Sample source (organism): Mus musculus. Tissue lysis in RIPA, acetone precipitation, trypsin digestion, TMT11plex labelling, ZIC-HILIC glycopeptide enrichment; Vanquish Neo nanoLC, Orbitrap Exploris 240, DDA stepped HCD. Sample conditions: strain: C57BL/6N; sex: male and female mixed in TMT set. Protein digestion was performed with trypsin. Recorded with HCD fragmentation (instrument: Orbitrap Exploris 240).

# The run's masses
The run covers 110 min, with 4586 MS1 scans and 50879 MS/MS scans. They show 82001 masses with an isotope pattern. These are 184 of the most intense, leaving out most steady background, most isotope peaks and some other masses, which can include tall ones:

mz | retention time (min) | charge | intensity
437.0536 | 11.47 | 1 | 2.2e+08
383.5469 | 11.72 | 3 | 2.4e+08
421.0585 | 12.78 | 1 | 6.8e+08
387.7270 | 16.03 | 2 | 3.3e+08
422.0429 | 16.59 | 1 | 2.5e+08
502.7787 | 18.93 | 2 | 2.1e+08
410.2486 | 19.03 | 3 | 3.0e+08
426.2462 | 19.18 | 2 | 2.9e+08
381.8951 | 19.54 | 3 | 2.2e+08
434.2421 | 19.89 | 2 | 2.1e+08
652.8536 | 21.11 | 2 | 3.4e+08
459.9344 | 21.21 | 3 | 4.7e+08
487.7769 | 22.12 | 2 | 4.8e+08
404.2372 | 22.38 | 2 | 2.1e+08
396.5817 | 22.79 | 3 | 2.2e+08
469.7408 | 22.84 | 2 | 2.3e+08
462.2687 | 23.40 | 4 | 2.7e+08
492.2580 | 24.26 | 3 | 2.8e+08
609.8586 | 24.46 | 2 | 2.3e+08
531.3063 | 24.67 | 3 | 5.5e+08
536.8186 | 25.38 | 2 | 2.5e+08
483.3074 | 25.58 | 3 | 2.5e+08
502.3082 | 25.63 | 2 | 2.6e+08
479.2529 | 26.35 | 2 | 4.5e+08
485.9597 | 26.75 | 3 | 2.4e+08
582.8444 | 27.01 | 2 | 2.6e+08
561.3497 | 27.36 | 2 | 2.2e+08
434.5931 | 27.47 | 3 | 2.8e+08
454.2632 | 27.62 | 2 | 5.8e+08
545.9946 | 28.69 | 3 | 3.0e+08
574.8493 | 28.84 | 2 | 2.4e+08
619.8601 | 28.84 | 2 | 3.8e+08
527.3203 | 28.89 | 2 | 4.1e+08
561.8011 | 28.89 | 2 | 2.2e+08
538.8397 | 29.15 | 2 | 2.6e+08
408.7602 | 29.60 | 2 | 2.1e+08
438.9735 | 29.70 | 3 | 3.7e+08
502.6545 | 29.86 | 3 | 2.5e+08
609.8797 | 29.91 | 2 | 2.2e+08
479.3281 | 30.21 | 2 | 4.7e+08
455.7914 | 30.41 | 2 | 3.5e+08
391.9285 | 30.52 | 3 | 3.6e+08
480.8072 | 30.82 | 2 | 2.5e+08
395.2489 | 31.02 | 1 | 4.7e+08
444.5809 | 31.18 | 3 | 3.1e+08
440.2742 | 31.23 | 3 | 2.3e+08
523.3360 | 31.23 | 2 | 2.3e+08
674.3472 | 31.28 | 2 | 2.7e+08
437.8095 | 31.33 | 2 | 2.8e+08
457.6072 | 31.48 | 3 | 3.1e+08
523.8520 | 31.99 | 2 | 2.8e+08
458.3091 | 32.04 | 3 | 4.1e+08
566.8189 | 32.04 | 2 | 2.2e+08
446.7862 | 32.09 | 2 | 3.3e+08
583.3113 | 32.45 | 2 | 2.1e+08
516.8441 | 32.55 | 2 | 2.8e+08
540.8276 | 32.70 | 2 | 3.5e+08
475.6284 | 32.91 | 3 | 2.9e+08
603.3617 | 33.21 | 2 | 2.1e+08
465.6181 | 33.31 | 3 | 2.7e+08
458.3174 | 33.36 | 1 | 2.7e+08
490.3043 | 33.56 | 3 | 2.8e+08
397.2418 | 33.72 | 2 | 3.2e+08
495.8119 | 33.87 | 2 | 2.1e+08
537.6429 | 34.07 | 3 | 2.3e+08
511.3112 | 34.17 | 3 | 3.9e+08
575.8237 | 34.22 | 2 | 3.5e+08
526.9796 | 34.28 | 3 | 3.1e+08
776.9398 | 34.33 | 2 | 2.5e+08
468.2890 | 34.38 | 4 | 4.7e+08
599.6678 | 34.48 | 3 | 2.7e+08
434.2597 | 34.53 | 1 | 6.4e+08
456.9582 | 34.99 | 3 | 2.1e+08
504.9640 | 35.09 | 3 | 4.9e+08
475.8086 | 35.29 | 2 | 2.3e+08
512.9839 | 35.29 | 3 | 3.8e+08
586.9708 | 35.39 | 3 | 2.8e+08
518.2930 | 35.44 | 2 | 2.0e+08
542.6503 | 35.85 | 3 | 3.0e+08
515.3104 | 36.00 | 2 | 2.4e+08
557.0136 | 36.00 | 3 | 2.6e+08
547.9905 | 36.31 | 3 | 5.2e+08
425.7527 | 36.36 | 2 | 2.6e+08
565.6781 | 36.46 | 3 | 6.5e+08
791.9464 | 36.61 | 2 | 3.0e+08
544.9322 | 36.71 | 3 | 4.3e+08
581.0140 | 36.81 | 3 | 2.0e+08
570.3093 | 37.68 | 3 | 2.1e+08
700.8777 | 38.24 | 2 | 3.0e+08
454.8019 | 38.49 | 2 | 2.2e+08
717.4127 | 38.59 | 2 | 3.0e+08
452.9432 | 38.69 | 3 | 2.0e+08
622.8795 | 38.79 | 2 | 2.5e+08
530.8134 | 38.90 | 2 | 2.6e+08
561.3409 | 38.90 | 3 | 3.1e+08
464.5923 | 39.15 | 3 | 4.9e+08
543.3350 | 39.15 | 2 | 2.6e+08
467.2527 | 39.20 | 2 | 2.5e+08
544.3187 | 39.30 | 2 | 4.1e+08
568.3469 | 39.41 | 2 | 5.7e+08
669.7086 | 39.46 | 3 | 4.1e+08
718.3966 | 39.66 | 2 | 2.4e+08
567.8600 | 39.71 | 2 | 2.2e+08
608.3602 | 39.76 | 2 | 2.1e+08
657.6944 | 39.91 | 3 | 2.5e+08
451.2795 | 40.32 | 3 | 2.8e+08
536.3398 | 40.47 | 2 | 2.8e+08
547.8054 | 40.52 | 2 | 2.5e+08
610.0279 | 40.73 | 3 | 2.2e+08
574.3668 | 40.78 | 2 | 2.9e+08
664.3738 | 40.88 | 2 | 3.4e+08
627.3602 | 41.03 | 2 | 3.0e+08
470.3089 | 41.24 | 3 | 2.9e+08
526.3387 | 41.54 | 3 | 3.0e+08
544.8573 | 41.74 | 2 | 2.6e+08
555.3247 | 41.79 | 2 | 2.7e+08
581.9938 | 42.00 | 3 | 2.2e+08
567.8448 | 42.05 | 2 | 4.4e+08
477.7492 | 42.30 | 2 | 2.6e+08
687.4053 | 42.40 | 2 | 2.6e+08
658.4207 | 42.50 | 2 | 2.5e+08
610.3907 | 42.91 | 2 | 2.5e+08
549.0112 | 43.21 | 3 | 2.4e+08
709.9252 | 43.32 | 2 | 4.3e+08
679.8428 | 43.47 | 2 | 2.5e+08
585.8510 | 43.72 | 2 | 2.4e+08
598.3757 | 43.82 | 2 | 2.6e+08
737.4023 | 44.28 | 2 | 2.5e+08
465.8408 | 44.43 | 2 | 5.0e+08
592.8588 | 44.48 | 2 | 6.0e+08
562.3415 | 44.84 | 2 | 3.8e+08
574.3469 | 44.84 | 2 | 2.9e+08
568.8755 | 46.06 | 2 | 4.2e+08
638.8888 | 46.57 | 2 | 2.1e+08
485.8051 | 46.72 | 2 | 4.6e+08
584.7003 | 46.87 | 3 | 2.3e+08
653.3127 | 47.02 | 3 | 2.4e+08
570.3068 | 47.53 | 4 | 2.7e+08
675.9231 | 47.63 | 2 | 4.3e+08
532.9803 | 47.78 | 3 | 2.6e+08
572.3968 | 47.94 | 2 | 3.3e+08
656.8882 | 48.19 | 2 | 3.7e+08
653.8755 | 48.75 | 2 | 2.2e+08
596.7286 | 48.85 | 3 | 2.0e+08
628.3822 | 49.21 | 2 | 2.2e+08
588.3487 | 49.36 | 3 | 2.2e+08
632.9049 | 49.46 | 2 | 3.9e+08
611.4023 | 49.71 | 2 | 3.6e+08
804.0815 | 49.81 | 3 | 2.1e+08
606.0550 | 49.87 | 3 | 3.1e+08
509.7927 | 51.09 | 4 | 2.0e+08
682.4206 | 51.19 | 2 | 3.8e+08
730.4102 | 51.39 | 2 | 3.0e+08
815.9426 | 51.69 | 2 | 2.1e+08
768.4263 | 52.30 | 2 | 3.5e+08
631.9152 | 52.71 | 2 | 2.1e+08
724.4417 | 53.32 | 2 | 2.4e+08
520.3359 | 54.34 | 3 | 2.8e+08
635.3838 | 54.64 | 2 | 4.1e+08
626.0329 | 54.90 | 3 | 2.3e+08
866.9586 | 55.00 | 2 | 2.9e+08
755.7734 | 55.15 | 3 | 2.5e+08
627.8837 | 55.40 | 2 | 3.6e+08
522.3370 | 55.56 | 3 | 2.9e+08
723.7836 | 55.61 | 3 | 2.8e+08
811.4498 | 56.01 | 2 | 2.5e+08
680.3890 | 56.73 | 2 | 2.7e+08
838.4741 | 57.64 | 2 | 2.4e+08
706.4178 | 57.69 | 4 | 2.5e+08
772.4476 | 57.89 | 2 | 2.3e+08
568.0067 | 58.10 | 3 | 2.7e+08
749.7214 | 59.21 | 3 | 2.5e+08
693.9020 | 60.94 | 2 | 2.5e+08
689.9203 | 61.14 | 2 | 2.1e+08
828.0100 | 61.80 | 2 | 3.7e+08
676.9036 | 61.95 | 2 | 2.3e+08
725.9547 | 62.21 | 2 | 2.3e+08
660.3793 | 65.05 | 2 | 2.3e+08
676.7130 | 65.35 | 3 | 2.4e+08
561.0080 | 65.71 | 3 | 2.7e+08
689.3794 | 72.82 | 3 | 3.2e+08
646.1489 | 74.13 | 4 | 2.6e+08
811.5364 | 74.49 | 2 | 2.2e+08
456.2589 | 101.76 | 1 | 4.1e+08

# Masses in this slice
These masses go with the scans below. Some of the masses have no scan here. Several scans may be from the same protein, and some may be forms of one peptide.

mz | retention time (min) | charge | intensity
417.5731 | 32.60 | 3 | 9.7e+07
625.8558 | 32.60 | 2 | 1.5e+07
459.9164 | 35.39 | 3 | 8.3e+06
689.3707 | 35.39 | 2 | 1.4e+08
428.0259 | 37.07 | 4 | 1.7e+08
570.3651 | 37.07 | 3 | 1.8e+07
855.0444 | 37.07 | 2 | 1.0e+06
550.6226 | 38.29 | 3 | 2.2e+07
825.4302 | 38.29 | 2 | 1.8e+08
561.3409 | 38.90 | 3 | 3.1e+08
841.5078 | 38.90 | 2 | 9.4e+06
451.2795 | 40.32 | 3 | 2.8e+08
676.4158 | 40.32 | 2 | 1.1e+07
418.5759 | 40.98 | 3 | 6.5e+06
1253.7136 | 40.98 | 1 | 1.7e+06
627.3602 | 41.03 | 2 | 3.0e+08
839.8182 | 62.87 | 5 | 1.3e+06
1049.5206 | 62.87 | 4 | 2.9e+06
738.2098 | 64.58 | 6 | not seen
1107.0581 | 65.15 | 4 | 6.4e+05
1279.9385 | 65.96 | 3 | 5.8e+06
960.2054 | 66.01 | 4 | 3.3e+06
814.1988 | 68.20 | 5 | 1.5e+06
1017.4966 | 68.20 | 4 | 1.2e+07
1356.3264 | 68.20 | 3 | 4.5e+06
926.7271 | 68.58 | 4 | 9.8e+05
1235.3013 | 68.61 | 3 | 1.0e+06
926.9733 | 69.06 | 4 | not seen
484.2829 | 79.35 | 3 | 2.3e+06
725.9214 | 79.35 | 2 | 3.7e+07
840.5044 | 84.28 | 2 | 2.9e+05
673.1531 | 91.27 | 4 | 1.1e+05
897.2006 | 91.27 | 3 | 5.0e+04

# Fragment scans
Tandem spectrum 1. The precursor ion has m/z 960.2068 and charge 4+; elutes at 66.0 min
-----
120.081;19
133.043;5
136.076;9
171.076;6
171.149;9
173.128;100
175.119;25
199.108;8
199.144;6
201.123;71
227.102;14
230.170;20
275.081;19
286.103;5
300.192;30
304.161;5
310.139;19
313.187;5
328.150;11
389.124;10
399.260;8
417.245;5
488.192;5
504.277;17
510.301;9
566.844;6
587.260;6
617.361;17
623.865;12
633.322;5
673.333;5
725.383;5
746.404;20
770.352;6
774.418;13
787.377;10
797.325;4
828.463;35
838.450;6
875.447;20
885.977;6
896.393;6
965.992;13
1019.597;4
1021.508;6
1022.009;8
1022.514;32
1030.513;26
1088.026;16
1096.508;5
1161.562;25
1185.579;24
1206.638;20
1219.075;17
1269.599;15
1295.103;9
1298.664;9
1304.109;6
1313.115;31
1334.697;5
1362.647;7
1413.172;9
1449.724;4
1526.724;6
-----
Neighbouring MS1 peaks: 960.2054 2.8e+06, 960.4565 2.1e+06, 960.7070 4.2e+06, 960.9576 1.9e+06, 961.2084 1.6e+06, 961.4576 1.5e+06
Annotation:
173.128  a2
201.123  b2
828.463  y11^2
1022.514  y8
1313.115  y19^2
300.192  b3
1030.513  y14^2
1161.562  y16^2
175.119  y1
1185.579  y9
875.447  y7
746.404  y6
230.170  whole tag
310.139  internal PET-H2O
120.081  F immonium
275.081  internal NC[+57.0215]
1219.075  y17^2
504.277  y4
617.361  y5
1088.026  y15^2
1269.599  y18^2
227.102  internal PE
965.992  y13^2
328.150  internal PET
787.377  b7
389.124  internal NC[+57.0215]N
171.149  internal VV-CO
136.076  Y immonium
1413.172  y21^2
1298.664  y10
1022.009  y14-NH3^2
399.260  b4
199.108  internal PE-CO
1362.647  y20^2
1304.109  y19-H2O^2
199.144  internal VV
885.977  y12^2
1021.508  y14-H2O^2
770.352  b7-NH3
673.333  b6
488.192  internal VNC[+57.0215]N
417.245  y3
313.187  internal VVN
633.322  internal C[+57.0215]DK[+229.1629]
1096.508  b10-H2O
133.043  C(cam) immonium
304.161  y2
Proposed sequence: TVVVNC[+57.0215]NPETVSTDFDEC[+57.0215]DK[+229.1629]LYFEELSLER
P(correct): 99%
Source protein: Carbamoyl-phosphate synthase [ammonia], mitochondrial (Cps1, Q8C196)

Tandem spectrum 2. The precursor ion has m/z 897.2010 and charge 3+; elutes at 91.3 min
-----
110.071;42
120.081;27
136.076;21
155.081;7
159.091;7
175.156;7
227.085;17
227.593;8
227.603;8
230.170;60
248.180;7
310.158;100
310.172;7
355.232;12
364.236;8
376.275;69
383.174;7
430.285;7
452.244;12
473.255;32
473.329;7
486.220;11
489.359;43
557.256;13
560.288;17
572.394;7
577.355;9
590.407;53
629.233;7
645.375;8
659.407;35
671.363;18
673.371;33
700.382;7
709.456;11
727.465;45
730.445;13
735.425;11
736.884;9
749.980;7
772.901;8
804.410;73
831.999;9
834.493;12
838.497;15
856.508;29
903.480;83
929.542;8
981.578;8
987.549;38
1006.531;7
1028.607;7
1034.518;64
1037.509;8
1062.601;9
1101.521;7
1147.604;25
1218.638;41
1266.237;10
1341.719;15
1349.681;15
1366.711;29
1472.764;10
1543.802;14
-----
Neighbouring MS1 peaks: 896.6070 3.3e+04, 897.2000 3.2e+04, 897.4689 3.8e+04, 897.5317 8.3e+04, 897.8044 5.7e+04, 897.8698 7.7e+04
Annotation:
376.275  y1
230.170  whole tag
659.407  y3
120.081  F immonium
730.445  y4
834.493  b6
735.425  b5
1062.601  b8
577.355  b3
929.542  y6
159.091  W immonium
749.980  y9^2
1028.607  y7
430.285  b2
Proposed sequence: [+229.1629]-SIFSAVLDELK[+229.1629]VAQAPWK[+229.1629]
P(correct): 99%
Source protein: Carbamoyl-phosphate synthase [ammonia], mitochondrial (Cps1, Q8C196)

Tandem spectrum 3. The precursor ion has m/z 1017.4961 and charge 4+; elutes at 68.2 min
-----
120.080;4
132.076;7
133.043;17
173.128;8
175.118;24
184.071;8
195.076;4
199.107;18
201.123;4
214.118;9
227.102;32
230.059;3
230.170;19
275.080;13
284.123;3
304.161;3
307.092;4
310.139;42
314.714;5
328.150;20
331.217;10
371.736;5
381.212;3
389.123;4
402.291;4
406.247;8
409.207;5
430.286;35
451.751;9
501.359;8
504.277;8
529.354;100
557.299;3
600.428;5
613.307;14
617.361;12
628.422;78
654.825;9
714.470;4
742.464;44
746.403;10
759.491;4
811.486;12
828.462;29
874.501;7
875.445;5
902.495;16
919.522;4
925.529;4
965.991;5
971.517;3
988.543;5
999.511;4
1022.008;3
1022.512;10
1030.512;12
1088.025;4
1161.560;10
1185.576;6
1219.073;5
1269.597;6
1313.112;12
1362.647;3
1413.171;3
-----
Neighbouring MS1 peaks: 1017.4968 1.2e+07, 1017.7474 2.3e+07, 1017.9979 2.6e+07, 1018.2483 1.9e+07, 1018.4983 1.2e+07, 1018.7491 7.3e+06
Against scan 1, the neutral mass is about 229.16 Da heavier. Recurring here: scan 1's y14^2, y15^2, y16^2, y17^2, y18^2, y19^2, y20^2 and y21^2. Moved by the same mass: scan 1's b2 to 430.286, b3 to 529.354, b4 to 628.422, b6 to 902.495.
Annotation:
529.354  b3
628.422  b4
742.464  b5
310.139  internal PET-H2O
430.286  b2
227.102  internal PE
828.462  y11^2
175.118  y1
328.150  internal PET
230.170  whole tag
199.107  internal PE-CO
133.043  C(cam) immonium
902.495  b6
275.080  internal NC[+57.0215]
1313.112  y19^2
617.361  y5
1030.512  y14^2
331.217  b1
746.403  y6
1161.560  y16^2
1022.512  y8
214.118  internal VN
173.128  internal TV-CO
504.277  y4
501.359  a3
874.501  a6
1185.576  y9
1269.597  y18^2
875.445  y7
1219.073  y17^2
965.991  y13^2
600.428  a4
402.291  a2
120.080  F immonium
1088.025  y15^2
389.123  internal NC[+57.0215]N
999.511  b7-NH3
201.123  internal TV
714.470  a5
304.161  y2
1022.008  y14-NH3^2
1362.647  y20^2
1413.171  y21^2
Proposed sequence: [+229.1629]-TVVVNC[+57.0215]NPETVSTDFDEC[+57.0215]DK[+229.1629]LYFEELSLER
P(correct): 99%
Source protein: Carbamoyl-phosphate synthase [ammonia], mitochondrial (Cps1, Q8C196)

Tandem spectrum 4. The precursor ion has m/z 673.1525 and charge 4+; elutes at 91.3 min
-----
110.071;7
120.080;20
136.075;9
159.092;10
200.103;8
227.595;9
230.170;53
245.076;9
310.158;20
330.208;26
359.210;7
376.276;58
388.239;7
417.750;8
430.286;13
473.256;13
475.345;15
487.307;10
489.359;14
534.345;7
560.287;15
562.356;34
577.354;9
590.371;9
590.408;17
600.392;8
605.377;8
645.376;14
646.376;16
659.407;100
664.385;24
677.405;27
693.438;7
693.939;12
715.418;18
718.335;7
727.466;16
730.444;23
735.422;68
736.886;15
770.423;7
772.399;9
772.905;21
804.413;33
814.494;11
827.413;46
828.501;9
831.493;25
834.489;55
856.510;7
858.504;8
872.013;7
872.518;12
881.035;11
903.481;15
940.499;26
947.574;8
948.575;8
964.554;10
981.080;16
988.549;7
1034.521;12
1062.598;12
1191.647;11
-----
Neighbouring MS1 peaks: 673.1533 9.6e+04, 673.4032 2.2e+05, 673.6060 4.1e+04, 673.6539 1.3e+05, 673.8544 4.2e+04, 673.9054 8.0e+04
The same neutral mass as scan 2, at another charge and at about the same time. The peaks in common include scan 2's b2, b3, b5, b6, b8, y1, y3 and y4.
Annotation:
659.407  y3
735.422  b5
376.276  y1
834.489  b6
230.170  whole tag
562.356  y2
330.208  y3^2
831.493  b11^2
664.385  b4
730.444  y4
120.080  F immonium
715.418  internal DELK[+229.1629]
646.376  b4-H2O
430.286  b2
1062.598  b8
872.518  b12-NH3^2
814.494  y10^2
1191.647  b9
881.035  b12^2
159.092  W immonium
577.354  b3
245.076  internal DE
600.392  internal ELK[+229.1629]
858.504  y5
200.103  internal AQ
948.575  b7 isotope
947.574  b7
872.013  y11^2
693.438  y8^2
Proposed sequence: [+229.1629]-SIFSAVLDELK[+229.1629]VAQAPWK[+229.1629]
P(correct): 99%
Source protein: Carbamoyl-phosphate synthase [ammonia], mitochondrial (Cps1, Q8C196)
Likely co-fragmented peptide: [+229.1629]-SFFSEIISSISDVK[+229.1629] (3+), giving y2 475.345, y3 590.371, y4 677.405, b5 827.413, b6 940.499, y7 964.554

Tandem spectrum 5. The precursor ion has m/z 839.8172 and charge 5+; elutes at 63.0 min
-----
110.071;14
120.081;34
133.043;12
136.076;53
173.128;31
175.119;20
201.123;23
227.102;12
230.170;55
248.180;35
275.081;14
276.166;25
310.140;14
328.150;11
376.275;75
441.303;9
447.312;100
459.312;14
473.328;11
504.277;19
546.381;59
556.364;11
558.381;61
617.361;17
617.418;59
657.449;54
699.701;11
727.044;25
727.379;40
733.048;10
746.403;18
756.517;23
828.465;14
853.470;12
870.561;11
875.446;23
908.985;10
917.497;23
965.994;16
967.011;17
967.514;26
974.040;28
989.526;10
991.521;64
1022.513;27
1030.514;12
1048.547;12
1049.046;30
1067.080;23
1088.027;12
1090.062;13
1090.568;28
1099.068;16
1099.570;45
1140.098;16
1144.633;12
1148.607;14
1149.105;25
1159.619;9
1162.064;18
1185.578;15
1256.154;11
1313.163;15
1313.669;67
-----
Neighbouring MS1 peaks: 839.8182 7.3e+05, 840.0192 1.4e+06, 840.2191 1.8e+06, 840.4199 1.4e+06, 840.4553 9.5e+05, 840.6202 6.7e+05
Against scan 3, the neutral mass is about 128.09 Da heavier. Shared peaks include scan 3's y6, y7, y8, y9, y11^2, y13^2, y14^2 and y15^2. Shifted by that mass: that scan's b1 to 459.312 (b2 here), b2 to 558.381 (b3 here), b3 to 657.449 (b4 here), b4 to 756.517 (b5 here), b5 to 870.561 (b6 here).
Annotation:
558.381  b3
230.170  whole tag
657.449  b4
136.076  Y immonium
120.081  F immonium
1022.513  y8
756.517  b5
875.446  y7
175.119  y1
504.277  y4
746.403  y6
617.361  y5
965.994  y13^2
1185.578  y9
310.140  internal PET-H2O
828.465  y11^2
459.312  b2
1030.514  y14^2
1088.027  y15^2
133.043  C(cam) immonium
1144.633  b8
328.150  internal PET
870.561  b6
441.303  b2-H2O
Proposed sequence: K[+229.1629]TVVVNC[+57.0215]NPETVSTDFDEC[+57.0215]DK[+229.1629]LYFEELSLER
P(correct): 85%
Close rivals: [+229.1629]-KTVVVNC[+57.0215]NPETVSTDFDEC[+57.0215]DK[+229.1629]LYFEELSLER (15%)
Source protein: Carbamoyl-phosphate synthase [ammonia], mitochondrial (Cps1, Q8C196)

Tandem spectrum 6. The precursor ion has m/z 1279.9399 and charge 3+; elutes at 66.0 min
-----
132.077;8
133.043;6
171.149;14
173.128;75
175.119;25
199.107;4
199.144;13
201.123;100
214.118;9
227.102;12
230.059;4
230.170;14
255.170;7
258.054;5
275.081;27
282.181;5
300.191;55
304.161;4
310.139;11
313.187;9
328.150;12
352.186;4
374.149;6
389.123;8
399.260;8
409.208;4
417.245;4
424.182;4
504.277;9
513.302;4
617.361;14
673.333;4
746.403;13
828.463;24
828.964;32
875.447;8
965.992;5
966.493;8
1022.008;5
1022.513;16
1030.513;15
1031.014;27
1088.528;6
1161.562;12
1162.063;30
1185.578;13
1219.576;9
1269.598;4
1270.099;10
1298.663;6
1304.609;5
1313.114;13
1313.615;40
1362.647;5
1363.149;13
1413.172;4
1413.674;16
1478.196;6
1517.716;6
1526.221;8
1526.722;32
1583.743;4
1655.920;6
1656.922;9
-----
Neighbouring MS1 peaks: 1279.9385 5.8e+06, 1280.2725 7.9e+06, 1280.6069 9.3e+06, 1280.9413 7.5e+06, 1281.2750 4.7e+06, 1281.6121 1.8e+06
Same neutral mass as scan 1, in a different charge state and at about the same time. Recurring here: scan 1's y11^2, y13^2, y14^2, y16^2, y18^2, y19^2, y20^2 and y21^2.
Annotation:
201.123  b2
173.128  a2
300.191  b3
1313.615  y19^2 isotope
828.964  y11^2 isotope
1162.063  y16^2 isotope
275.081  internal NC[+57.0215]
1031.014  y14^2 isotope
175.119  y1
828.463  y11^2
1022.513  y8
1030.513  y14^2
617.361  y5
171.149  internal VV-CO
230.170  whole tag
1363.149  y20^2 isotope
746.403  y6
1185.578  y9
1313.114  y19^2
199.144  internal VV
1161.562  y16^2
328.150  internal PET
227.102  internal PE
310.139  internal PET-H2O
1270.099  y18^2 isotope
214.118  internal VN
504.277  y4
313.187  internal VVN
1656.922  y11 isotope
389.123  internal NC[+57.0215]N
875.447  y7
1526.221  y23^2
399.260  b4
966.493  y13^2 isotope
1517.716  y23-NH3^2
1655.920  y11
374.149  internal VNC[+57.0215]
133.043  C(cam) immonium
1298.663  y10
282.181  b3-H2O
965.992  y13^2
1022.008  y14-NH3^2
1362.647  y20^2
1304.609  y19-NH3^2
199.107  internal PE-CO
673.333  b6
1413.172  y21^2
304.161  y2
1269.598  y18^2
513.302  b5
417.245  y3
Proposed sequence: TVVVNC[+57.0215]NPETVSTDFDEC[+57.0215]DK[+229.1629]LYFEELSLER
P(correct): 99%
Source protein: Carbamoyl-phosphate synthase [ammonia], mitochondrial (Cps1, Q8C196)

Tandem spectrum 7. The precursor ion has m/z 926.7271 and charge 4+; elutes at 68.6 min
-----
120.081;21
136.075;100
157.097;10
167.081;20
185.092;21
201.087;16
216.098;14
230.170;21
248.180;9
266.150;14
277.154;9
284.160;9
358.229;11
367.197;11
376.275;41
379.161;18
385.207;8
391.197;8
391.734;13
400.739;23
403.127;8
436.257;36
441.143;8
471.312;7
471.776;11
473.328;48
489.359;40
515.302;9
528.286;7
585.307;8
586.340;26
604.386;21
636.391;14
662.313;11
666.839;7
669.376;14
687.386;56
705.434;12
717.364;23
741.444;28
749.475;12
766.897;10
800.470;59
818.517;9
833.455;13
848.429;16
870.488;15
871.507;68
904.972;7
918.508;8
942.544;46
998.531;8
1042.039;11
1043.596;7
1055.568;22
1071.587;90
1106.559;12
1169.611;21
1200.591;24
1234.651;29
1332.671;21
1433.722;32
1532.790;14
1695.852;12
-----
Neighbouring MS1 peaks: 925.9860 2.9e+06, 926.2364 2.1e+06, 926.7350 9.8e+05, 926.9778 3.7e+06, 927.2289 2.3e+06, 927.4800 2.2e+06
Annotation:
136.075  Y immonium
1071.587  b8
871.507  b6
800.470  b5
687.386  b4
942.544  b7
376.275  y1
489.359  y2
1433.722  y10
1234.651  b9
741.444  y4
586.340  b3
717.364  y10^2
1055.568  y7
1332.671  y9
604.386  y3
1169.611  y8
230.170  whole tag
185.092  internal PS
167.081  internal PS-H2O
379.161  internal TNY
201.087  internal AE
848.429  y12^2
870.488  y5
266.150  internal PSV-H2O
1532.790  y11
669.376  b4-H2O
216.098  internal TN
1695.852  y12
662.313  internal PSVTNY
358.229  b1
766.897  y11^2
157.097  internal PS-CO
277.154  internal YL
284.160  internal PSV
391.197  internal NYL
585.307  y8^2
385.207  internal LAAE
904.972  y13^2
528.286  y7^2
666.839  y9^2
1043.596  a8
471.312  b2
Proposed sequence: [+229.1629]-QIDTLAAEYPSVTNYLYVTYNGQEHDIK[+229.1629]
P(correct): 99%
Source protein: Carbamoyl-phosphate synthase [ammonia], mitochondrial (Cps1, Q8C196)

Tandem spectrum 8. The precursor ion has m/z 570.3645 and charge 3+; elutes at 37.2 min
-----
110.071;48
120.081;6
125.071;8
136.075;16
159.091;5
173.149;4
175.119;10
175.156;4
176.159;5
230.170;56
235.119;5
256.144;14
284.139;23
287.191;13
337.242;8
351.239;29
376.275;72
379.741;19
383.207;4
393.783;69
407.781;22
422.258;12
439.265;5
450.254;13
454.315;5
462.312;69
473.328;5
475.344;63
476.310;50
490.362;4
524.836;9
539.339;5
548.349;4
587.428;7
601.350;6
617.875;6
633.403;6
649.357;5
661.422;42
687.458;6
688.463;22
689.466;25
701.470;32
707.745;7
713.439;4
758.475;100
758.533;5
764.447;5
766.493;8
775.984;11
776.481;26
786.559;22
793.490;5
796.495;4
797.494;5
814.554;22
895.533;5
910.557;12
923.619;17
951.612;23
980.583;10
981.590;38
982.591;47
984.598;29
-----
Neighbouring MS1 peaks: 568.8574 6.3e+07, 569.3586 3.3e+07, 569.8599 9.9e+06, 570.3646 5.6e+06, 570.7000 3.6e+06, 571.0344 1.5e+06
Annotation:
758.475  y4
376.275  y1
475.344  y2
230.170  whole tag
476.310  b4^2
110.071  H immonium
661.422  y3
701.470  b2
351.239  b2^2
284.139  internal PW
951.612  b4
407.781  b3^2
786.559  a3
814.554  b3
379.741  y4^2
923.619  a4
256.144  internal PW-CO
524.836  b5^2
587.428  b1
617.875  b6^2
895.533  y5
159.091  W immonium
235.119  internal HP
383.207  internal PWV
Proposed sequence: [+229.1629]-K[+229.1629]NIHPWVK[+229.1629]
P(correct): 99%
Source protein: Carbamoyl-phosphate synthase [ammonia], mitochondrial (Cps1, Q8C196)

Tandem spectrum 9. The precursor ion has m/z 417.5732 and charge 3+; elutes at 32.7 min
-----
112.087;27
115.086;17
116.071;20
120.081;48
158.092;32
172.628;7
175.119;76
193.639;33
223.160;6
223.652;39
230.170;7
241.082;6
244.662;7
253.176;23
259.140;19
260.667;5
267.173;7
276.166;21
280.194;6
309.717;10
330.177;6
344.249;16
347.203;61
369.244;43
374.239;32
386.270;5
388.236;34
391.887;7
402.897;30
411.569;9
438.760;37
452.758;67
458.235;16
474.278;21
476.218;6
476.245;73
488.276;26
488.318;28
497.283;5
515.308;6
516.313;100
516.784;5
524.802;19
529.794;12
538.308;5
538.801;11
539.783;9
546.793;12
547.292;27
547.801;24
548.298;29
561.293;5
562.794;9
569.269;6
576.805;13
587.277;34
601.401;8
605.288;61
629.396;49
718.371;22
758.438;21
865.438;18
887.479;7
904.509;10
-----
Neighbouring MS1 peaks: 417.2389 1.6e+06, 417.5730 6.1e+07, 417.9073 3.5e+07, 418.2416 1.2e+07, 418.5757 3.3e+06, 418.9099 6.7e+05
Annotation:
516.313  b2-NH3
175.119  y1
476.245  y4
452.758  b5^2
347.203  y3
605.288  y5
629.396  b3-NH3
120.081  F immonium
388.236  b4^2
587.277  y5-H2O
193.639  b1^2
158.092  y1-NH3
112.087  R-NH3 immonium
488.276  b6^2
718.371  y6
276.166  y2
758.438  b4-NH3
259.140  y2-NH3
865.438  y7
458.235  y4-H2O
529.794  b7-H2O^2
538.801  b7^2
904.509  b5
411.569  precursor-H2O^3
230.170  whole tag
267.173  b2^2
887.479  b5-NH3
330.177  y3-NH3
386.270  b1
Proposed sequence: [+229.1629]-RFLEEATR
P(correct): 99%
Source protein: Carbamoyl-phosphate synthase [ammonia], mitochondrial (Cps1, Q8C196)

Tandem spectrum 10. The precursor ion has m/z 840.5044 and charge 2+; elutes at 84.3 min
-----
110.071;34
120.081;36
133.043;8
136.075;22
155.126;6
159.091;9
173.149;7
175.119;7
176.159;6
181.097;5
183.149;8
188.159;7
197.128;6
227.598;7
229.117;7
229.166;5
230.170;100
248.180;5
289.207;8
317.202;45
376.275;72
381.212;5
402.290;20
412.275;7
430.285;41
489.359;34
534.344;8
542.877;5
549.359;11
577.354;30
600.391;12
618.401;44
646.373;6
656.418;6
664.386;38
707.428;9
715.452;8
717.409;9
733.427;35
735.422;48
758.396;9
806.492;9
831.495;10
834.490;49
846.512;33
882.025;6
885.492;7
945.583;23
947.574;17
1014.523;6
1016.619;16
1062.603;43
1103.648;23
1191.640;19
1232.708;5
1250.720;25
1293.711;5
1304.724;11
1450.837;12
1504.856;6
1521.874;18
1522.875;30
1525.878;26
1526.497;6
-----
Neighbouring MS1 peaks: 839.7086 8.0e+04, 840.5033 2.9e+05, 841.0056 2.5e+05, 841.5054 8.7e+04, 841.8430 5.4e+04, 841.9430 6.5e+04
Against scan 4, the neutral mass is about 1009.59 Da lighter. Shared peaks include scan 4's b3, b4, b5, b6, b7, b8, b9 and y1.
Annotation:
230.170  whole tag
376.275  y1
834.490  b6
735.422  b5
317.202  b1
618.401  y3
1062.603  b8
430.285  b2
664.386  b4
120.081  F immonium
733.427  y4
489.359  y2
846.512  y5
577.354  b3
1250.720  y9
945.583  y6
1103.648  y8
402.290  a2
1191.640  b9
947.574  b7
1016.619  y7
600.391  y3-H2O
549.359  a3
1304.724  b10
831.495  precursor-H2O^2
707.428  a5
717.409  b5-H2O
806.492  a6
289.207  a1
412.275  b2-H2O
229.117  internal LD
646.373  b4-H2O
1232.708  y9-H2O
Proposed sequence: [+229.1629]-SIFSAVLDELK[+229.1629]
P(correct): 99%
Source protein: Carbamoyl-phosphate synthase [ammonia], mitochondrial (Cps1, Q8C196)

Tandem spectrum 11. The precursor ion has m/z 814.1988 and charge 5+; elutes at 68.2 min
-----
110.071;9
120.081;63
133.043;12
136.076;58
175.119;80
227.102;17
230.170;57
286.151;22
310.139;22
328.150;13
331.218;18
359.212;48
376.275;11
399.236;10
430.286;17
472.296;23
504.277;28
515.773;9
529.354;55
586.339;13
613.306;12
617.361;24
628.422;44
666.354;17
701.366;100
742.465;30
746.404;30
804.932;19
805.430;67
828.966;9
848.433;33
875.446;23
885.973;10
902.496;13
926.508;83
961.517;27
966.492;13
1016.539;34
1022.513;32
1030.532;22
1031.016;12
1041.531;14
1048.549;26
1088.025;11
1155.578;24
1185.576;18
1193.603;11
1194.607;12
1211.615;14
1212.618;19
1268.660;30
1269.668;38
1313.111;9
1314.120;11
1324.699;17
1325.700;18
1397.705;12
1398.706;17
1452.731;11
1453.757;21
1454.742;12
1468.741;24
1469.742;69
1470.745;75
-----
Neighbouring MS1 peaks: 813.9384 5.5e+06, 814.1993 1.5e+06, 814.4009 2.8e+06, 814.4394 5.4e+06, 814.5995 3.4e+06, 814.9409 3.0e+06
The same neutral mass as scan 3, in a different charge state and at about the same time. The peaks in common include that scan's y4, y5, y6, y7, y8, y9, y15^2 and y19^2.
Annotation:
175.119  y1
120.081  F immonium
136.076  Y immonium
230.170  whole tag
529.354  b3
628.422  b4
1016.539  b7
1022.513  y8
742.465  b5
746.404  y6
504.277  y4
617.361  y5
875.446  y7
310.139  internal PET-H2O
286.151  y2-H2O
1185.576  y9
331.218  b1
430.286  b2
902.496  b6
328.150  internal PET
133.043  C(cam) immonium
1088.025  y15^2
399.236  y3-H2O
885.973  y12^2
1313.111  y19^2
Proposed sequence: [+229.1629]-TVVVNC[+57.0215]NPETVSTDFDEC[+57.0215]DK[+229.1629]LYFEELSLER
P(correct): 99%
Source protein: Carbamoyl-phosphate synthase [ammonia], mitochondrial (Cps1, Q8C196)
Likely co-fragmented peptide: [+229.1629]-ELNDFISYLQR (2+), giving b2 472.296, b3 586.339, y5 666.354, b4 701.366, b5 848.433, y7 926.508, b6 961.517, y8 1041.531, b7 1048.549, y9 1155.578, b8 1211.615, y10 1268.660, b9 1324.699

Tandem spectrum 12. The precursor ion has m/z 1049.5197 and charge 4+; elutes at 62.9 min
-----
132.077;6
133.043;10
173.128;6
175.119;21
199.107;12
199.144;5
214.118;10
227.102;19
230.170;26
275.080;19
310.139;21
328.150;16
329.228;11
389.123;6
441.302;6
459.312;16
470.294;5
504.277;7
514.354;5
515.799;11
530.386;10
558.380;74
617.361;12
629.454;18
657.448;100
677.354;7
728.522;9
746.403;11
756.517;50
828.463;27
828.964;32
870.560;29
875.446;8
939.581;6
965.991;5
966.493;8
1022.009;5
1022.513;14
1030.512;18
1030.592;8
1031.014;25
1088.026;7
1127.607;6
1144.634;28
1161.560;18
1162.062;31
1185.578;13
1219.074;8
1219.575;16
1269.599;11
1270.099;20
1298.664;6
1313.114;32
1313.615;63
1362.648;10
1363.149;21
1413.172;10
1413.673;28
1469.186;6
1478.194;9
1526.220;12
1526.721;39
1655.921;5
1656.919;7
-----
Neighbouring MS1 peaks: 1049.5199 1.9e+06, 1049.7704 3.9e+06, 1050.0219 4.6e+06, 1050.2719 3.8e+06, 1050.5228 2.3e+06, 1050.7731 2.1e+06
Same neutral mass as scan 5, at another charge and at about the same time. Recurring here: scan 5's y6, y7, y8, y9, y11^2, y13^2, y14^2 and y15^2.
Annotation:
657.448  b4
558.380  b3
1313.615  y19^2 isotope
756.517  b5
1526.721  y23^2 isotope
1313.114  y19^2
828.964  y11^2 isotope
1162.062  y16^2 isotope
870.560  b6
1144.634  b8
1413.673  y21^2 isotope
828.463  y11^2
230.170  whole tag
1031.014  y14^2 isotope
1363.149  y20^2 isotope
175.119  y1
310.139  internal PET-H2O
1270.099  y18^2 isotope
275.080  internal NC[+57.0215]
227.102  internal PE
629.454  a4
1161.560  y16^2
1030.512  y14^2
459.312  b2
1219.575  y17^2 isotope
328.150  internal PET
1022.513  y8
1185.578  y9
1526.220  y23^2
199.107  internal PE-CO
617.361  y5
515.799  b7^2
329.228  b4^2
1269.599  y18^2
746.403  y6
133.043  C(cam) immonium
1413.172  y21^2
530.386  a3
214.118  internal VN
1362.648  y20^2
728.522  a5
875.446  y7
1219.074  y17^2
1030.592  b7
966.493  y13^2 isotope
504.277  y4
677.354  b10-NH3^2
1656.919  y11 isotope
1088.026  y15^2
441.302  b2-H2O
1127.607  b8-NH3
1469.186  y22-NH3^2
1298.664  y10
389.123  internal NC[+57.0215]N
1655.921  y11
199.144  internal VV
965.991  y13^2
Proposed sequence: K[+229.1629]TVVVNC[+57.0215]NPETVSTDFDEC[+57.0215]DK[+229.1629]LYFEELSLER
P(correct): 99%
Source protein: Carbamoyl-phosphate synthase [ammonia], mitochondrial (Cps1, Q8C196)

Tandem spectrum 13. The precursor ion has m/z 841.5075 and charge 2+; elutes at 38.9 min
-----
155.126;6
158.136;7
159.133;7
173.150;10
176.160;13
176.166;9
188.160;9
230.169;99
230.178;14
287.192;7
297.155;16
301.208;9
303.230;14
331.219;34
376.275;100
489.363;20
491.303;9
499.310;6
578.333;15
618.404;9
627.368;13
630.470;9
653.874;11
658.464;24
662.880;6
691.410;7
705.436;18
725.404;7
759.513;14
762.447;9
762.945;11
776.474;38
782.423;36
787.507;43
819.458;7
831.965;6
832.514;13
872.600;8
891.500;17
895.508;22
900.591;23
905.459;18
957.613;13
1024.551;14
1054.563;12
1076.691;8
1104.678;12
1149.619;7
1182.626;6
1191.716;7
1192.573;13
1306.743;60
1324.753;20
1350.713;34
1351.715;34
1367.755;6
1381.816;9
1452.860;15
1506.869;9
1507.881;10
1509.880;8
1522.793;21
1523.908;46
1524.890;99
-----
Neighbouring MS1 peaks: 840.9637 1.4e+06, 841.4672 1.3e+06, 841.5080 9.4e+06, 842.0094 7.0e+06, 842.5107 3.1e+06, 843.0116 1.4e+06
Annotation:
376.275  y1
230.169  whole tag
1306.743  b8
787.507  b3
782.423  y5
658.464  b2
900.591  b4
895.508  y6
578.333  y3
1024.551  y7
759.513  a3
957.613  b5
1104.678  b6
653.874  b8^2
630.470  a2
301.208  b1
1381.816  y8
491.303  y2
1076.691  a6
872.600  a4
725.404  y4
1191.716  b7
691.410  y8^2
Proposed sequence: [+229.1629]-AK[+229.1629]EIGFSDK[+229.1629]
P(correct): 99%
Source protein: Carbamoyl-phosphate synthase [ammonia], mitochondrial (Cps1, Q8C196)

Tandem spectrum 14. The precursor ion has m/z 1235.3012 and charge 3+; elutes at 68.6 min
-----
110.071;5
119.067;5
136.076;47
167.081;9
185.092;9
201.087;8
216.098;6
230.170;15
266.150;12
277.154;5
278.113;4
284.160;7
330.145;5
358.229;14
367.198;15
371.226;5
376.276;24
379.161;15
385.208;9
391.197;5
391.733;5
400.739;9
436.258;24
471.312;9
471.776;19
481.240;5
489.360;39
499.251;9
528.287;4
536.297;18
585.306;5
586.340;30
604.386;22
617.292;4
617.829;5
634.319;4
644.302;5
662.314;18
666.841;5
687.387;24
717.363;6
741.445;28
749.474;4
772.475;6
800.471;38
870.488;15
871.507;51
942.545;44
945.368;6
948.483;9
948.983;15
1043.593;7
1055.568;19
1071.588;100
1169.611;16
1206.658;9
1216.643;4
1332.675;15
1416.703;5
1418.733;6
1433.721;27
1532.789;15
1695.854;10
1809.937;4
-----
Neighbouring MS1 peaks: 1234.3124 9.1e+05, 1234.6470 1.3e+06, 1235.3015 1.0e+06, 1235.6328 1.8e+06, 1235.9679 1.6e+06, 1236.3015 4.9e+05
The same neutral mass as scan 7, at another charge and at about the same time. Recurring here: scan 7's y8, y8^2, y9, y9^2, y10, y10^2, y11 and y12.
Annotation:
1071.588  b8
871.507  b6
136.076  Y immonium
942.545  b7
489.360  y2
800.471  b5
586.340  b3
741.445  y4
1433.721  y10
376.276  y1
687.387  b4
604.386  y3
1055.568  y7
662.314  internal PSVTNY
1169.611  y8
379.161  internal TNY
870.488  y5
1332.675  y9
1532.789  y11
230.170  whole tag
358.229  b1
266.150  internal PSV-H2O
1695.854  y12
499.251  internal PSVTN
385.208  internal LAAE
185.092  internal PS
471.312  b2
167.081  internal PS-H2O
201.087  internal AE
1043.593  a8
284.160  internal PSV
1418.733  b11
216.098  internal TN
772.475  a5
717.363  y10^2
277.154  internal YL
110.071  H immonium
391.197  internal NYL
371.226  y4^2
1416.703  y10-NH3
585.306  y8^2
666.841  y9^2
528.287  y7^2
278.113  internal NY
1216.643  b9-H2O
Proposed sequence: [+229.1629]-QIDTLAAEYPSVTNYLYVTYNGQEHDIK[+229.1629]
P(correct): 99%
Source protein: Carbamoyl-phosphate synthase [ammonia], mitochondrial (Cps1, Q8C196)

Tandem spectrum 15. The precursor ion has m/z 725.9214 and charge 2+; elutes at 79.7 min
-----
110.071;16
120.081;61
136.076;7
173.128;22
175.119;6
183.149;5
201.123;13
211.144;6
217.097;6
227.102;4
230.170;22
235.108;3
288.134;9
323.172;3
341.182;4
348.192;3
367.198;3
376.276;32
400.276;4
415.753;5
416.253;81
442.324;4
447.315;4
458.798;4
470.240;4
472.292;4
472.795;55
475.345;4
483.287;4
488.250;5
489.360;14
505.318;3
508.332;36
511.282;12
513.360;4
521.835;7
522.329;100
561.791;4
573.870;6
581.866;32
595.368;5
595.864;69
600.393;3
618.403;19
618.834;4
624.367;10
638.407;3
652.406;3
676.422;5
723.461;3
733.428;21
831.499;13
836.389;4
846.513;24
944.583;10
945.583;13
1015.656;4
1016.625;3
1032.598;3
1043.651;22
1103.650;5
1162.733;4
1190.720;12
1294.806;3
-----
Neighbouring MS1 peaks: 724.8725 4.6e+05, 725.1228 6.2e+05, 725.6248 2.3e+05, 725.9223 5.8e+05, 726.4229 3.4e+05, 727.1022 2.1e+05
Compared with scan 10, this peptide measures about 229.17 Da lighter. Recurring here: scan 10's y1, y2, y3, y4, y5, y6, y7 and y8. Moved by the same mass: that scan's b2 to 201.123, b3 to 348.192.
Annotation:
120.081  F immonium
376.276  y1
846.513  y5
230.170  whole tag
173.128  a2
733.428  y4
618.403  y3
489.360  y2
945.583  y6
201.123  b2
488.250  b5-H2O
1103.650  y8
600.393  y3-H2O
1016.625  y7
348.192  b3
Proposed sequence: SIFSAVLDELK[+229.1629]
P(correct): 99%
Source protein: Carbamoyl-phosphate synthase [ammonia], mitochondrial (Cps1, Q8C196)

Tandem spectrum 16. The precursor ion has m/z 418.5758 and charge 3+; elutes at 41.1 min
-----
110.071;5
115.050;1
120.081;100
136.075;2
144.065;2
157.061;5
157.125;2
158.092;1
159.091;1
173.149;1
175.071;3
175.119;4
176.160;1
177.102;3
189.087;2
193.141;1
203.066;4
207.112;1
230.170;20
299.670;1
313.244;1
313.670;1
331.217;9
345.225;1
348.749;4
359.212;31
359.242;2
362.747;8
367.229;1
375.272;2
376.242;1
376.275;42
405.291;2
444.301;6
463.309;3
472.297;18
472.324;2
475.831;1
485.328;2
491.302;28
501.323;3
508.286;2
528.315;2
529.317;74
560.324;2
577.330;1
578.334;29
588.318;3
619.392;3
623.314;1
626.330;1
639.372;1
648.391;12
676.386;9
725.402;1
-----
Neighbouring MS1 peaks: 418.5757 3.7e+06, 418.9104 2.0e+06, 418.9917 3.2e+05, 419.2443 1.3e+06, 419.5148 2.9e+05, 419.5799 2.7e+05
Compared with scan 13, this peptide measures about 428.29 Da lighter. Recurring here: that scan's y1, y2, y3 and y4. Shifted by that mass: scan 13's b3 to 359.212 (b1 here), b4 to 472.297 (b2 here), b5 to 529.317 (b3 here), b6 to 676.386 (b4 here).
Annotation:
120.081  F immonium
529.317  b3
376.275  y1
359.212  b1
578.334  y3
491.302  y2
230.170  whole tag
472.297  b2
648.391  a4
676.386  b4
331.217  a1
444.301  a2
203.066  internal SD
175.071  internal SD-CO
501.323  a3
560.324  y3-H2O
725.402  y4
Proposed sequence: [+229.1629]-EIGFSDK[+229.1629]
P(correct): 99%
Source protein: Carbamoyl-phosphate synthase [ammonia], mitochondrial (Cps1, Q8C196)

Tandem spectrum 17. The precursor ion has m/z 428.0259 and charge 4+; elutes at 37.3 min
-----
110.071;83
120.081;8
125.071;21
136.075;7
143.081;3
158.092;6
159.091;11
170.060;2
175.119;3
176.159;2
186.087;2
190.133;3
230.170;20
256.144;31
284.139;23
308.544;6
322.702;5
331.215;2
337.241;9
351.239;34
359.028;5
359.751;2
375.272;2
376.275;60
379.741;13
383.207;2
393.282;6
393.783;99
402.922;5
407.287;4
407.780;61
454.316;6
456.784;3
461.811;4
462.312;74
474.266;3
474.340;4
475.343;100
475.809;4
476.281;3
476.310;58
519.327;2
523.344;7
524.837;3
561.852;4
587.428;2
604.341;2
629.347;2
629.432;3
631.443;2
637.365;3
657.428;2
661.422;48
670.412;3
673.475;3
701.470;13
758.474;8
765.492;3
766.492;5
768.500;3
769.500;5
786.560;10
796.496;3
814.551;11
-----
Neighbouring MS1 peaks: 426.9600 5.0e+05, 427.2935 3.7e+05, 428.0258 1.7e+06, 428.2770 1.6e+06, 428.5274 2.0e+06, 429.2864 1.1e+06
Same neutral mass as scan 8, at another charge and at about the same time. Shared peaks include scan 8's b3^2, b4^2, b5^2, y1, y2, y3, y4 and y4^2.
Annotation:
475.343  y2
110.071  H immonium
407.780  b3^2
376.275  y1
476.310  b4^2
661.422  y3
351.239  b2^2
256.144  internal PW-CO
284.139  internal PW
230.170  whole tag
379.741  y4^2
701.470  b2
159.091  W immonium
814.551  b3
786.560  a3
758.474  y4
322.702  y3-NH3^2
524.837  b5^2
673.475  a2
383.207  internal PWV
587.428  b1
331.215  y3^2
Proposed sequence: [+229.1629]-K[+229.1629]NIHPWVK[+229.1629]
P(correct): 99%
Source protein: Carbamoyl-phosphate synthase [ammonia], mitochondrial (Cps1, Q8C196)

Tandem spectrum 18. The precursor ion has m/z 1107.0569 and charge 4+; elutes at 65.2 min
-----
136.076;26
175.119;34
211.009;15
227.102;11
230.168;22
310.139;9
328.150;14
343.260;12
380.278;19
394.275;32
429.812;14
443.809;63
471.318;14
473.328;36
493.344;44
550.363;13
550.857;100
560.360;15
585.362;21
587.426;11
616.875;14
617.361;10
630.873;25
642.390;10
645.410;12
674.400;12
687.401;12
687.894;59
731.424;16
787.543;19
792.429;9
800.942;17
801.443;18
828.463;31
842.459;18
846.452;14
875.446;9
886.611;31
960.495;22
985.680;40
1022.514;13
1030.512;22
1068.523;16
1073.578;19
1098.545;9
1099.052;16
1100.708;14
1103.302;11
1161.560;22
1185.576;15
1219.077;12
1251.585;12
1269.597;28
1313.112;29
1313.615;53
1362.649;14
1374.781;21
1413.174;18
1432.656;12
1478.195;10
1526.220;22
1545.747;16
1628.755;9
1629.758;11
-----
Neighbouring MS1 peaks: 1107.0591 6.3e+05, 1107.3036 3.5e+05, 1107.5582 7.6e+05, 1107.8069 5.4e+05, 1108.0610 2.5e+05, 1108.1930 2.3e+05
Relative to scan 12, this peptide measures about 230.15 Da heavier. Recurring here: that scan's y14^2, y16^2, y17^2, y18^2, y19^2, y20^2, y21^2 and y23^2. Moved by the same mass, divided by the ion's charge: scan 12's b6 to 1100.708, b7^2 to 630.873, b8 to 1374.781.
Annotation:
550.857  b6^2
443.809  b4^2
687.894  b8^2
1313.615  y19^2 isotope
493.344  b5^2
985.680  b5
175.119  y1
394.275  b3^2
886.611  b4
828.463  y11^2
1313.112  y19^2
1269.597  y18^2
136.076  Y immonium
630.873  b7^2
230.168  whole tag
1161.560  y16^2
1526.220  y23^2
1030.512  y14^2
1374.781  b8
787.543  b3
801.443  b10^2 isotope
842.459  b11-H2O^2
1413.174  y21^2
800.942  b10^2
1185.576  y9
1362.649  y20^2
328.150  internal PET
1100.708  b6
1022.514  y8
1219.077  y17^2
227.102  internal PE
587.426  b1
617.361  y5
310.139  internal PET-H2O
792.429  b10-NH3^2
875.446  y7
Proposed sequence: [+229.1629]-K[+229.1629]TVVVN[+0.9840]C[+57.0215]NPETVSTDFDEC[+57.0215]DK[+229.1629]LYFEELSLER
P(correct): 98%
Source protein: Carbamoyl-phosphate synthase [ammonia], mitochondrial (Cps1, Q8C196)

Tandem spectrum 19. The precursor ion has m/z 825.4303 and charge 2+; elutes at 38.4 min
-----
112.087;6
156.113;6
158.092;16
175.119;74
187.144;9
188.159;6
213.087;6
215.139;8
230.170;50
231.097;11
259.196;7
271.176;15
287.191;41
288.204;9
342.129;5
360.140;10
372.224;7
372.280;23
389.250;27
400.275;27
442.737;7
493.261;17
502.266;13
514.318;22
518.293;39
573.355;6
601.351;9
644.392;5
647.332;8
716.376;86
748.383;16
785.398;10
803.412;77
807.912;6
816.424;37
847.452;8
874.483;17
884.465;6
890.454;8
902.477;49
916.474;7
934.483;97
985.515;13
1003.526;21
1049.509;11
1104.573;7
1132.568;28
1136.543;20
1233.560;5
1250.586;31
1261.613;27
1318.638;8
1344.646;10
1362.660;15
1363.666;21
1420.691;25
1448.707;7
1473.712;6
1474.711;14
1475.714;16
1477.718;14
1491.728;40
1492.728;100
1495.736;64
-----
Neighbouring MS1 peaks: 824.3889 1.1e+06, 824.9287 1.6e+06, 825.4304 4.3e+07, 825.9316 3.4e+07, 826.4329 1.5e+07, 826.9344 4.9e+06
Annotation:
934.483  y8
716.376  b5
803.412  b6
175.119  y1
230.170  whole tag
902.477  b7
287.191  b1
518.293  y4
816.424  precursor-H2O^2
1250.586  y11
1132.568  b9
400.275  b2
389.250  y3
1261.613  b10
372.280  a2
514.318  b3
1003.526  b8
1363.666  y12
1136.543  y10
874.483  a7
158.092  y1-NH3
748.383  y6
271.176  y2-NH3
1362.660  b11
985.515  b8-H2O
231.097  internal TE
1049.509  y9
785.398  b6-H2O
360.140  internal TEE
1344.646  b11-H2O
601.351  b4
187.144  internal TL-CO
288.204  y2
847.452  y7
647.332  y5
215.139  internal TL
259.196  a1
916.474  y8-H2O
372.224  y3-NH3
1104.573  a9
884.465  b7-H2O
573.355  a4
112.087  R-NH3 immonium
213.087  internal TE-H2O
342.129  internal TEE-H2O
1233.560  y11-NH3
Proposed sequence: [+229.1629]-GLNSDSVTEETLR
P(correct): 99%
Source protein: Carbamoyl-phosphate synthase [ammonia], mitochondrial (Cps1, Q8C196)

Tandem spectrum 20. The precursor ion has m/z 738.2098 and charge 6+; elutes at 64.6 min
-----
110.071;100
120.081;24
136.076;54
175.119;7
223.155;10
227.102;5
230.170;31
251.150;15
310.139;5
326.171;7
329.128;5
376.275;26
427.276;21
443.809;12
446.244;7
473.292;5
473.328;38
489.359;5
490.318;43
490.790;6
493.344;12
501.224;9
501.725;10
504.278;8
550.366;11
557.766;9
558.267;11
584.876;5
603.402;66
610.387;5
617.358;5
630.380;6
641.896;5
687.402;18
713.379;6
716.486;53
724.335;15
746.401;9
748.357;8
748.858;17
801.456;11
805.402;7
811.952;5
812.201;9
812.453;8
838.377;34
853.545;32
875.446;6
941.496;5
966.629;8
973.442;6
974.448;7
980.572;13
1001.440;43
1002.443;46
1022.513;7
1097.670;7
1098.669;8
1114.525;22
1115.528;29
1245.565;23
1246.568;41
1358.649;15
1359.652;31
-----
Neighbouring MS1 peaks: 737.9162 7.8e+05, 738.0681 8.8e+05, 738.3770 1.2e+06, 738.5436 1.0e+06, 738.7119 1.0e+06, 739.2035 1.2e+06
Relative to scan 12, this peptide measures about 229.17 Da heavier. Shared peaks include that scan's y1, y4, y5, y6, y7 and y8. Moved by the same mass, divided by the ion's charge: scan 12's b4^2 to 443.809, b7^2 to 630.380.
Annotation:
136.076  Y immonium
230.170  whole tag
120.081  F immonium
687.402  b8^2
443.809  b4^2
493.344  b5^2
550.366  b6^2
746.401  y6
504.278  y4
175.119  y1
1022.513  y8
630.380  b7^2
875.446  y7
617.358  y5
Proposed sequence: [+229.1629]-K[+229.1629]TVVVNC[+57.0215]NPETVSTDFDEC[+57.0215]DK[+229.1629]LYFEELSLER
P(correct): 90%
Source protein: Carbamoyl-phosphate synthase [ammonia], mitochondrial (Cps1, Q8C196)
Likely co-fragmented peptide: [+229.1629]-TDYDNYIMIHLINK[+229.1629] (3+), giving y1 376.275, b2 446.244, y2 490.318, y3 603.402, y4 716.486, b4 724.335, b5 838.377, y5 853.545, y6 966.629, b6 1001.440, y7 1097.670, b7 1114.525, b8 1245.565, b9 1358.649

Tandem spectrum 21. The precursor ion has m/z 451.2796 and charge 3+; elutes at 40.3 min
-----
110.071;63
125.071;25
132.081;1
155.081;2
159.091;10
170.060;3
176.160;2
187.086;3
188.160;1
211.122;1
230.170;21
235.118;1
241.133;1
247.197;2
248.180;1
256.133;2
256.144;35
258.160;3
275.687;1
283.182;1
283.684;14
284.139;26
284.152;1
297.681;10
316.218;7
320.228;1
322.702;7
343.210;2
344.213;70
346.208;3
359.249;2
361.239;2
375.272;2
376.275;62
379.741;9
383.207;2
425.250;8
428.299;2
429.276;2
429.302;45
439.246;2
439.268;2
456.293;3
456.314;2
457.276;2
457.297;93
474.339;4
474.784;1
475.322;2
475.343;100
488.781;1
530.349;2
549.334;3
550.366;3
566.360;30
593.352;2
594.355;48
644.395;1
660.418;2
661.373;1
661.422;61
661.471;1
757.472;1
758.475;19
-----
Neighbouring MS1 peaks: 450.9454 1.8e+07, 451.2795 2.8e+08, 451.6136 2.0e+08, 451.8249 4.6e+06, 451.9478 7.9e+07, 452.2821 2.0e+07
Against scan 8, the neutral mass is about 357.25 Da lighter. The peaks in common include scan 8's y1, y2, y3, y4 and y4^2. Moved by the same mass, divided by the ion's charge: scan 8's b2 to 344.213 (b1 here), b3 to 457.297 (b2 here), b4 to 594.355 (b3 here), b4^2 to 297.681 (b3^2 here), b5^2 to 346.208 (b4^2 here).
Annotation:
475.343  y2
457.297  b2
344.213  b1
110.071  H immonium
376.275  y1
661.422  y3
594.355  b3
429.302  a2
256.144  internal PW-CO
566.360  a3
284.139  internal PW
230.170  whole tag
758.475  y4
159.091  W immonium
297.681  b3^2
379.741  y4^2
322.702  y3-NH3^2
316.218  a1
346.208  b4^2
383.207  internal PWV
439.246  b5^2
359.249  y1-NH3
235.118  internal HP
644.395  y3-NH3
488.781  b6^2
Proposed sequence: [+229.1629]-NIHPWVK[+229.1629]
P(correct): 99%
Source protein: Carbamoyl-phosphate synthase [ammonia], mitochondrial (Cps1, Q8C196)

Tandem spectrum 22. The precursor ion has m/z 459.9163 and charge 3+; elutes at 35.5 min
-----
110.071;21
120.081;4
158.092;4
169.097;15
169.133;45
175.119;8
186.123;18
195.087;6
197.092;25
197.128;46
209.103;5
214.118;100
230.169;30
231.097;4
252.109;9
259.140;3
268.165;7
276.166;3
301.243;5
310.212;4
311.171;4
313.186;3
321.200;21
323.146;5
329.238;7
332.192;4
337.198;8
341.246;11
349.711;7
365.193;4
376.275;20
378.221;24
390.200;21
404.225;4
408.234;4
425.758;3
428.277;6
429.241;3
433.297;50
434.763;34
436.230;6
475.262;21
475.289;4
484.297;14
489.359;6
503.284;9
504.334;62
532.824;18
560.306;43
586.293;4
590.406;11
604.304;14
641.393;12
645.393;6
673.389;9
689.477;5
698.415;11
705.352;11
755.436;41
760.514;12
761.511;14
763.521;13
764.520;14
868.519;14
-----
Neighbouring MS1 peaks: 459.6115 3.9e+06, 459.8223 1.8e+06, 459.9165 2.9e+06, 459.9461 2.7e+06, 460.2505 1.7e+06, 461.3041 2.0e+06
Annotation:
560.306  b3
230.169  whole tag
390.200  b1
475.262  y4
604.304  y5
705.352  y6
673.389  b4
503.284  b2
175.119  y1
645.393  a4
586.293  y5-H2O
475.289  a2
404.225  y3
158.092  y1-NH3
276.166  y2
259.140  y2-NH3
Proposed sequence: [+229.1629]-C[+57.0215]LGLTEAQTR
P(correct): 99%
Source protein: Carbamoyl-phosphate synthase [ammonia], mitochondrial (Cps1, Q8C196)

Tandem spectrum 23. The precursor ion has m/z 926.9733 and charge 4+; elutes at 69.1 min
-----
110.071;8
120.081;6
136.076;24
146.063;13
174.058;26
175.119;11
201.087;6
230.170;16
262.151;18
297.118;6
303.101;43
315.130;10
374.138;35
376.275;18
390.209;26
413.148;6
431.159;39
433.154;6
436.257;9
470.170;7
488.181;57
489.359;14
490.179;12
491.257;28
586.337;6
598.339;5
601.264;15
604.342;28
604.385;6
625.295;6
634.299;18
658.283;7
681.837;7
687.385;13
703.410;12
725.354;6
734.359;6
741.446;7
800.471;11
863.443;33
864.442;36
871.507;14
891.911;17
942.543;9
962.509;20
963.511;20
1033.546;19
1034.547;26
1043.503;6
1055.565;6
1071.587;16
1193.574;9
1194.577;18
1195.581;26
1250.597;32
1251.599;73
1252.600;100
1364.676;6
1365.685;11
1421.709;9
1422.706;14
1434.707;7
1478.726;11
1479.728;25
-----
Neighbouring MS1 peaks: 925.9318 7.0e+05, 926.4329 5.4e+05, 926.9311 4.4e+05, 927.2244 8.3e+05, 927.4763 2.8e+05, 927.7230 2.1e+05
Against scan 14, the neutral mass is about 0.98 Da heavier. Shared peaks include that scan's b6, b7, b8, y1, y2, y3, y4 and y7. Shifted by that mass: scan 14's y10 to 1434.707.
Annotation:
136.076  Y immonium
376.275  y1
230.170  whole tag
1071.587  b8
871.507  b6
489.359  y2
687.385  b4
800.471  b5
942.543  b7
110.071  H immonium
1434.707  y10
741.446  y4
1055.565  y7
586.337  b3
604.385  y3
Proposed sequence: [+229.1629]-QIDTLAAEYPSVTNYLYVTYN[+0.9840]GQEHDIK[+229.1629]
P(correct): 80%
Close rivals: none of these (20%)
Source protein: Carbamoyl-phosphate synthase [ammonia], mitochondrial (Cps1, Q8C196), if the peptide is right

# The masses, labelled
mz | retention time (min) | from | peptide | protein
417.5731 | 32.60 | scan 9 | [+229.1629]-RFLEEATR | Cps1
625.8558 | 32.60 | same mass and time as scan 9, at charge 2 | [+229.1629]-RFLEEATR | Cps1
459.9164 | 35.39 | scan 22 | [+229.1629]-C[+57.0215]LGLTEAQTR | Cps1
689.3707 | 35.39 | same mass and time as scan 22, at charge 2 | [+229.1629]-C[+57.0215]LGLTEAQTR | Cps1
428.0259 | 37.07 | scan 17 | [+229.1629]-K[+229.1629]NIHPWVK[+229.1629] | Cps1
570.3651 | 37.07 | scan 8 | [+229.1629]-K[+229.1629]NIHPWVK[+229.1629] | Cps1
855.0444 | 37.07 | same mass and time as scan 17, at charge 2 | [+229.1629]-K[+229.1629]NIHPWVK[+229.1629] | Cps1
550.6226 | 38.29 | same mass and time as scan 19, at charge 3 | [+229.1629]-GLNSDSVTEETLR | Cps1
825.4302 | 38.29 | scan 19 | [+229.1629]-GLNSDSVTEETLR | Cps1
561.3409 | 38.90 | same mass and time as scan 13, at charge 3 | [+229.1629]-AK[+229.1629]EIGFSDK[+229.1629] | Cps1
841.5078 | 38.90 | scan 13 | [+229.1629]-AK[+229.1629]EIGFSDK[+229.1629] | Cps1
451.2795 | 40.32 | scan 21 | [+229.1629]-NIHPWVK[+229.1629] | Cps1
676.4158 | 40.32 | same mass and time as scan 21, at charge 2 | [+229.1629]-NIHPWVK[+229.1629] | Cps1
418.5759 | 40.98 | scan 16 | [+229.1629]-EIGFSDK[+229.1629] | Cps1
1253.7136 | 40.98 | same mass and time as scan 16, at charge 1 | [+229.1629]-EIGFSDK[+229.1629] | Cps1
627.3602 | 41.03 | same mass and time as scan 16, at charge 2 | [+229.1629]-EIGFSDK[+229.1629] | Cps1
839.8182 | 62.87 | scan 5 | K[+229.1629]TVVVNC[+57.0215]NPETVSTDFDEC[+57.0215]DK[+229.1629]LYFEELSLER (site uncertain) | Cps1
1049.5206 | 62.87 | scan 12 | K[+229.1629]TVVVNC[+57.0215]NPETVSTDFDEC[+57.0215]DK[+229.1629]LYFEELSLER | Cps1
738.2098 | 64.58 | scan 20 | [+229.1629]-K[+229.1629]TVVVNC[+57.0215]NPETVSTDFDEC[+57.0215]DK[+229.1629]LYFEELSLER | Cps1
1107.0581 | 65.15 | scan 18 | [+229.1629]-K[+229.1629]TVVVN[+0.9840]C[+57.0215]NPETVSTDFDEC[+57.0215]DK[+229.1629]LYFEELSLER | Cps1
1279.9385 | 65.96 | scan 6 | TVVVNC[+57.0215]NPETVSTDFDEC[+57.0215]DK[+229.1629]LYFEELSLER | Cps1
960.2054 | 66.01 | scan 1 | TVVVNC[+57.0215]NPETVSTDFDEC[+57.0215]DK[+229.1629]LYFEELSLER | Cps1
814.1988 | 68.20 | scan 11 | [+229.1629]-TVVVNC[+57.0215]NPETVSTDFDEC[+57.0215]DK[+229.1629]LYFEELSLER | Cps1
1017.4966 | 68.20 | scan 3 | [+229.1629]-TVVVNC[+57.0215]NPETVSTDFDEC[+57.0215]DK[+229.1629]LYFEELSLER | Cps1
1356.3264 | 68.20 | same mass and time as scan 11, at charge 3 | [+229.1629]-TVVVNC[+57.0215]NPETVSTDFDEC[+57.0215]DK[+229.1629]LYFEELSLER | Cps1
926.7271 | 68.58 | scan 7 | [+229.1629]-QIDTLAAEYPSVTNYLYVTYNGQEHDIK[+229.1629] | Cps1
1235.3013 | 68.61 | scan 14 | [+229.1629]-QIDTLAAEYPSVTNYLYVTYNGQEHDIK[+229.1629] | Cps1
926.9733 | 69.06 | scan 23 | [+229.1629]-QIDTLAAEYPSVTNYLYVTYN[+0.9840]GQEHDIK[+229.1629] (uncertain) | Cps1, if the peptide is right
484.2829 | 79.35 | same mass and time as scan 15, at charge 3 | SIFSAVLDELK[+229.1629] | Cps1
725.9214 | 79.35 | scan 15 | SIFSAVLDELK[+229.1629] | Cps1
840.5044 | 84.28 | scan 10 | [+229.1629]-SIFSAVLDELK[+229.1629] | Cps1
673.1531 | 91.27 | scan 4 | [+229.1629]-SIFSAVLDELK[+229.1629]VAQAPWK[+229.1629] | Cps1
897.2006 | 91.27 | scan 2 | [+229.1629]-SIFSAVLDELK[+229.1629]VAQAPWK[+229.1629] | Cps1

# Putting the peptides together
- Scans 1, 2, 3, 4, 5, 6, 7, 8, 9, 10, 11, 12, 13, 14, 15, 16, 17, 18, 19, 20, 21 and 22: 12 peptides of Carbamoyl-phosphate synthase [ammonia], mitochondrial (Cps1, Q8C196). These scans cover residues 893-905, 907-915, 920-929, 935-970, 1009-1039, 1090-1107 and 1150-1157 of its 1500 residues. Scan 23 may belong here too.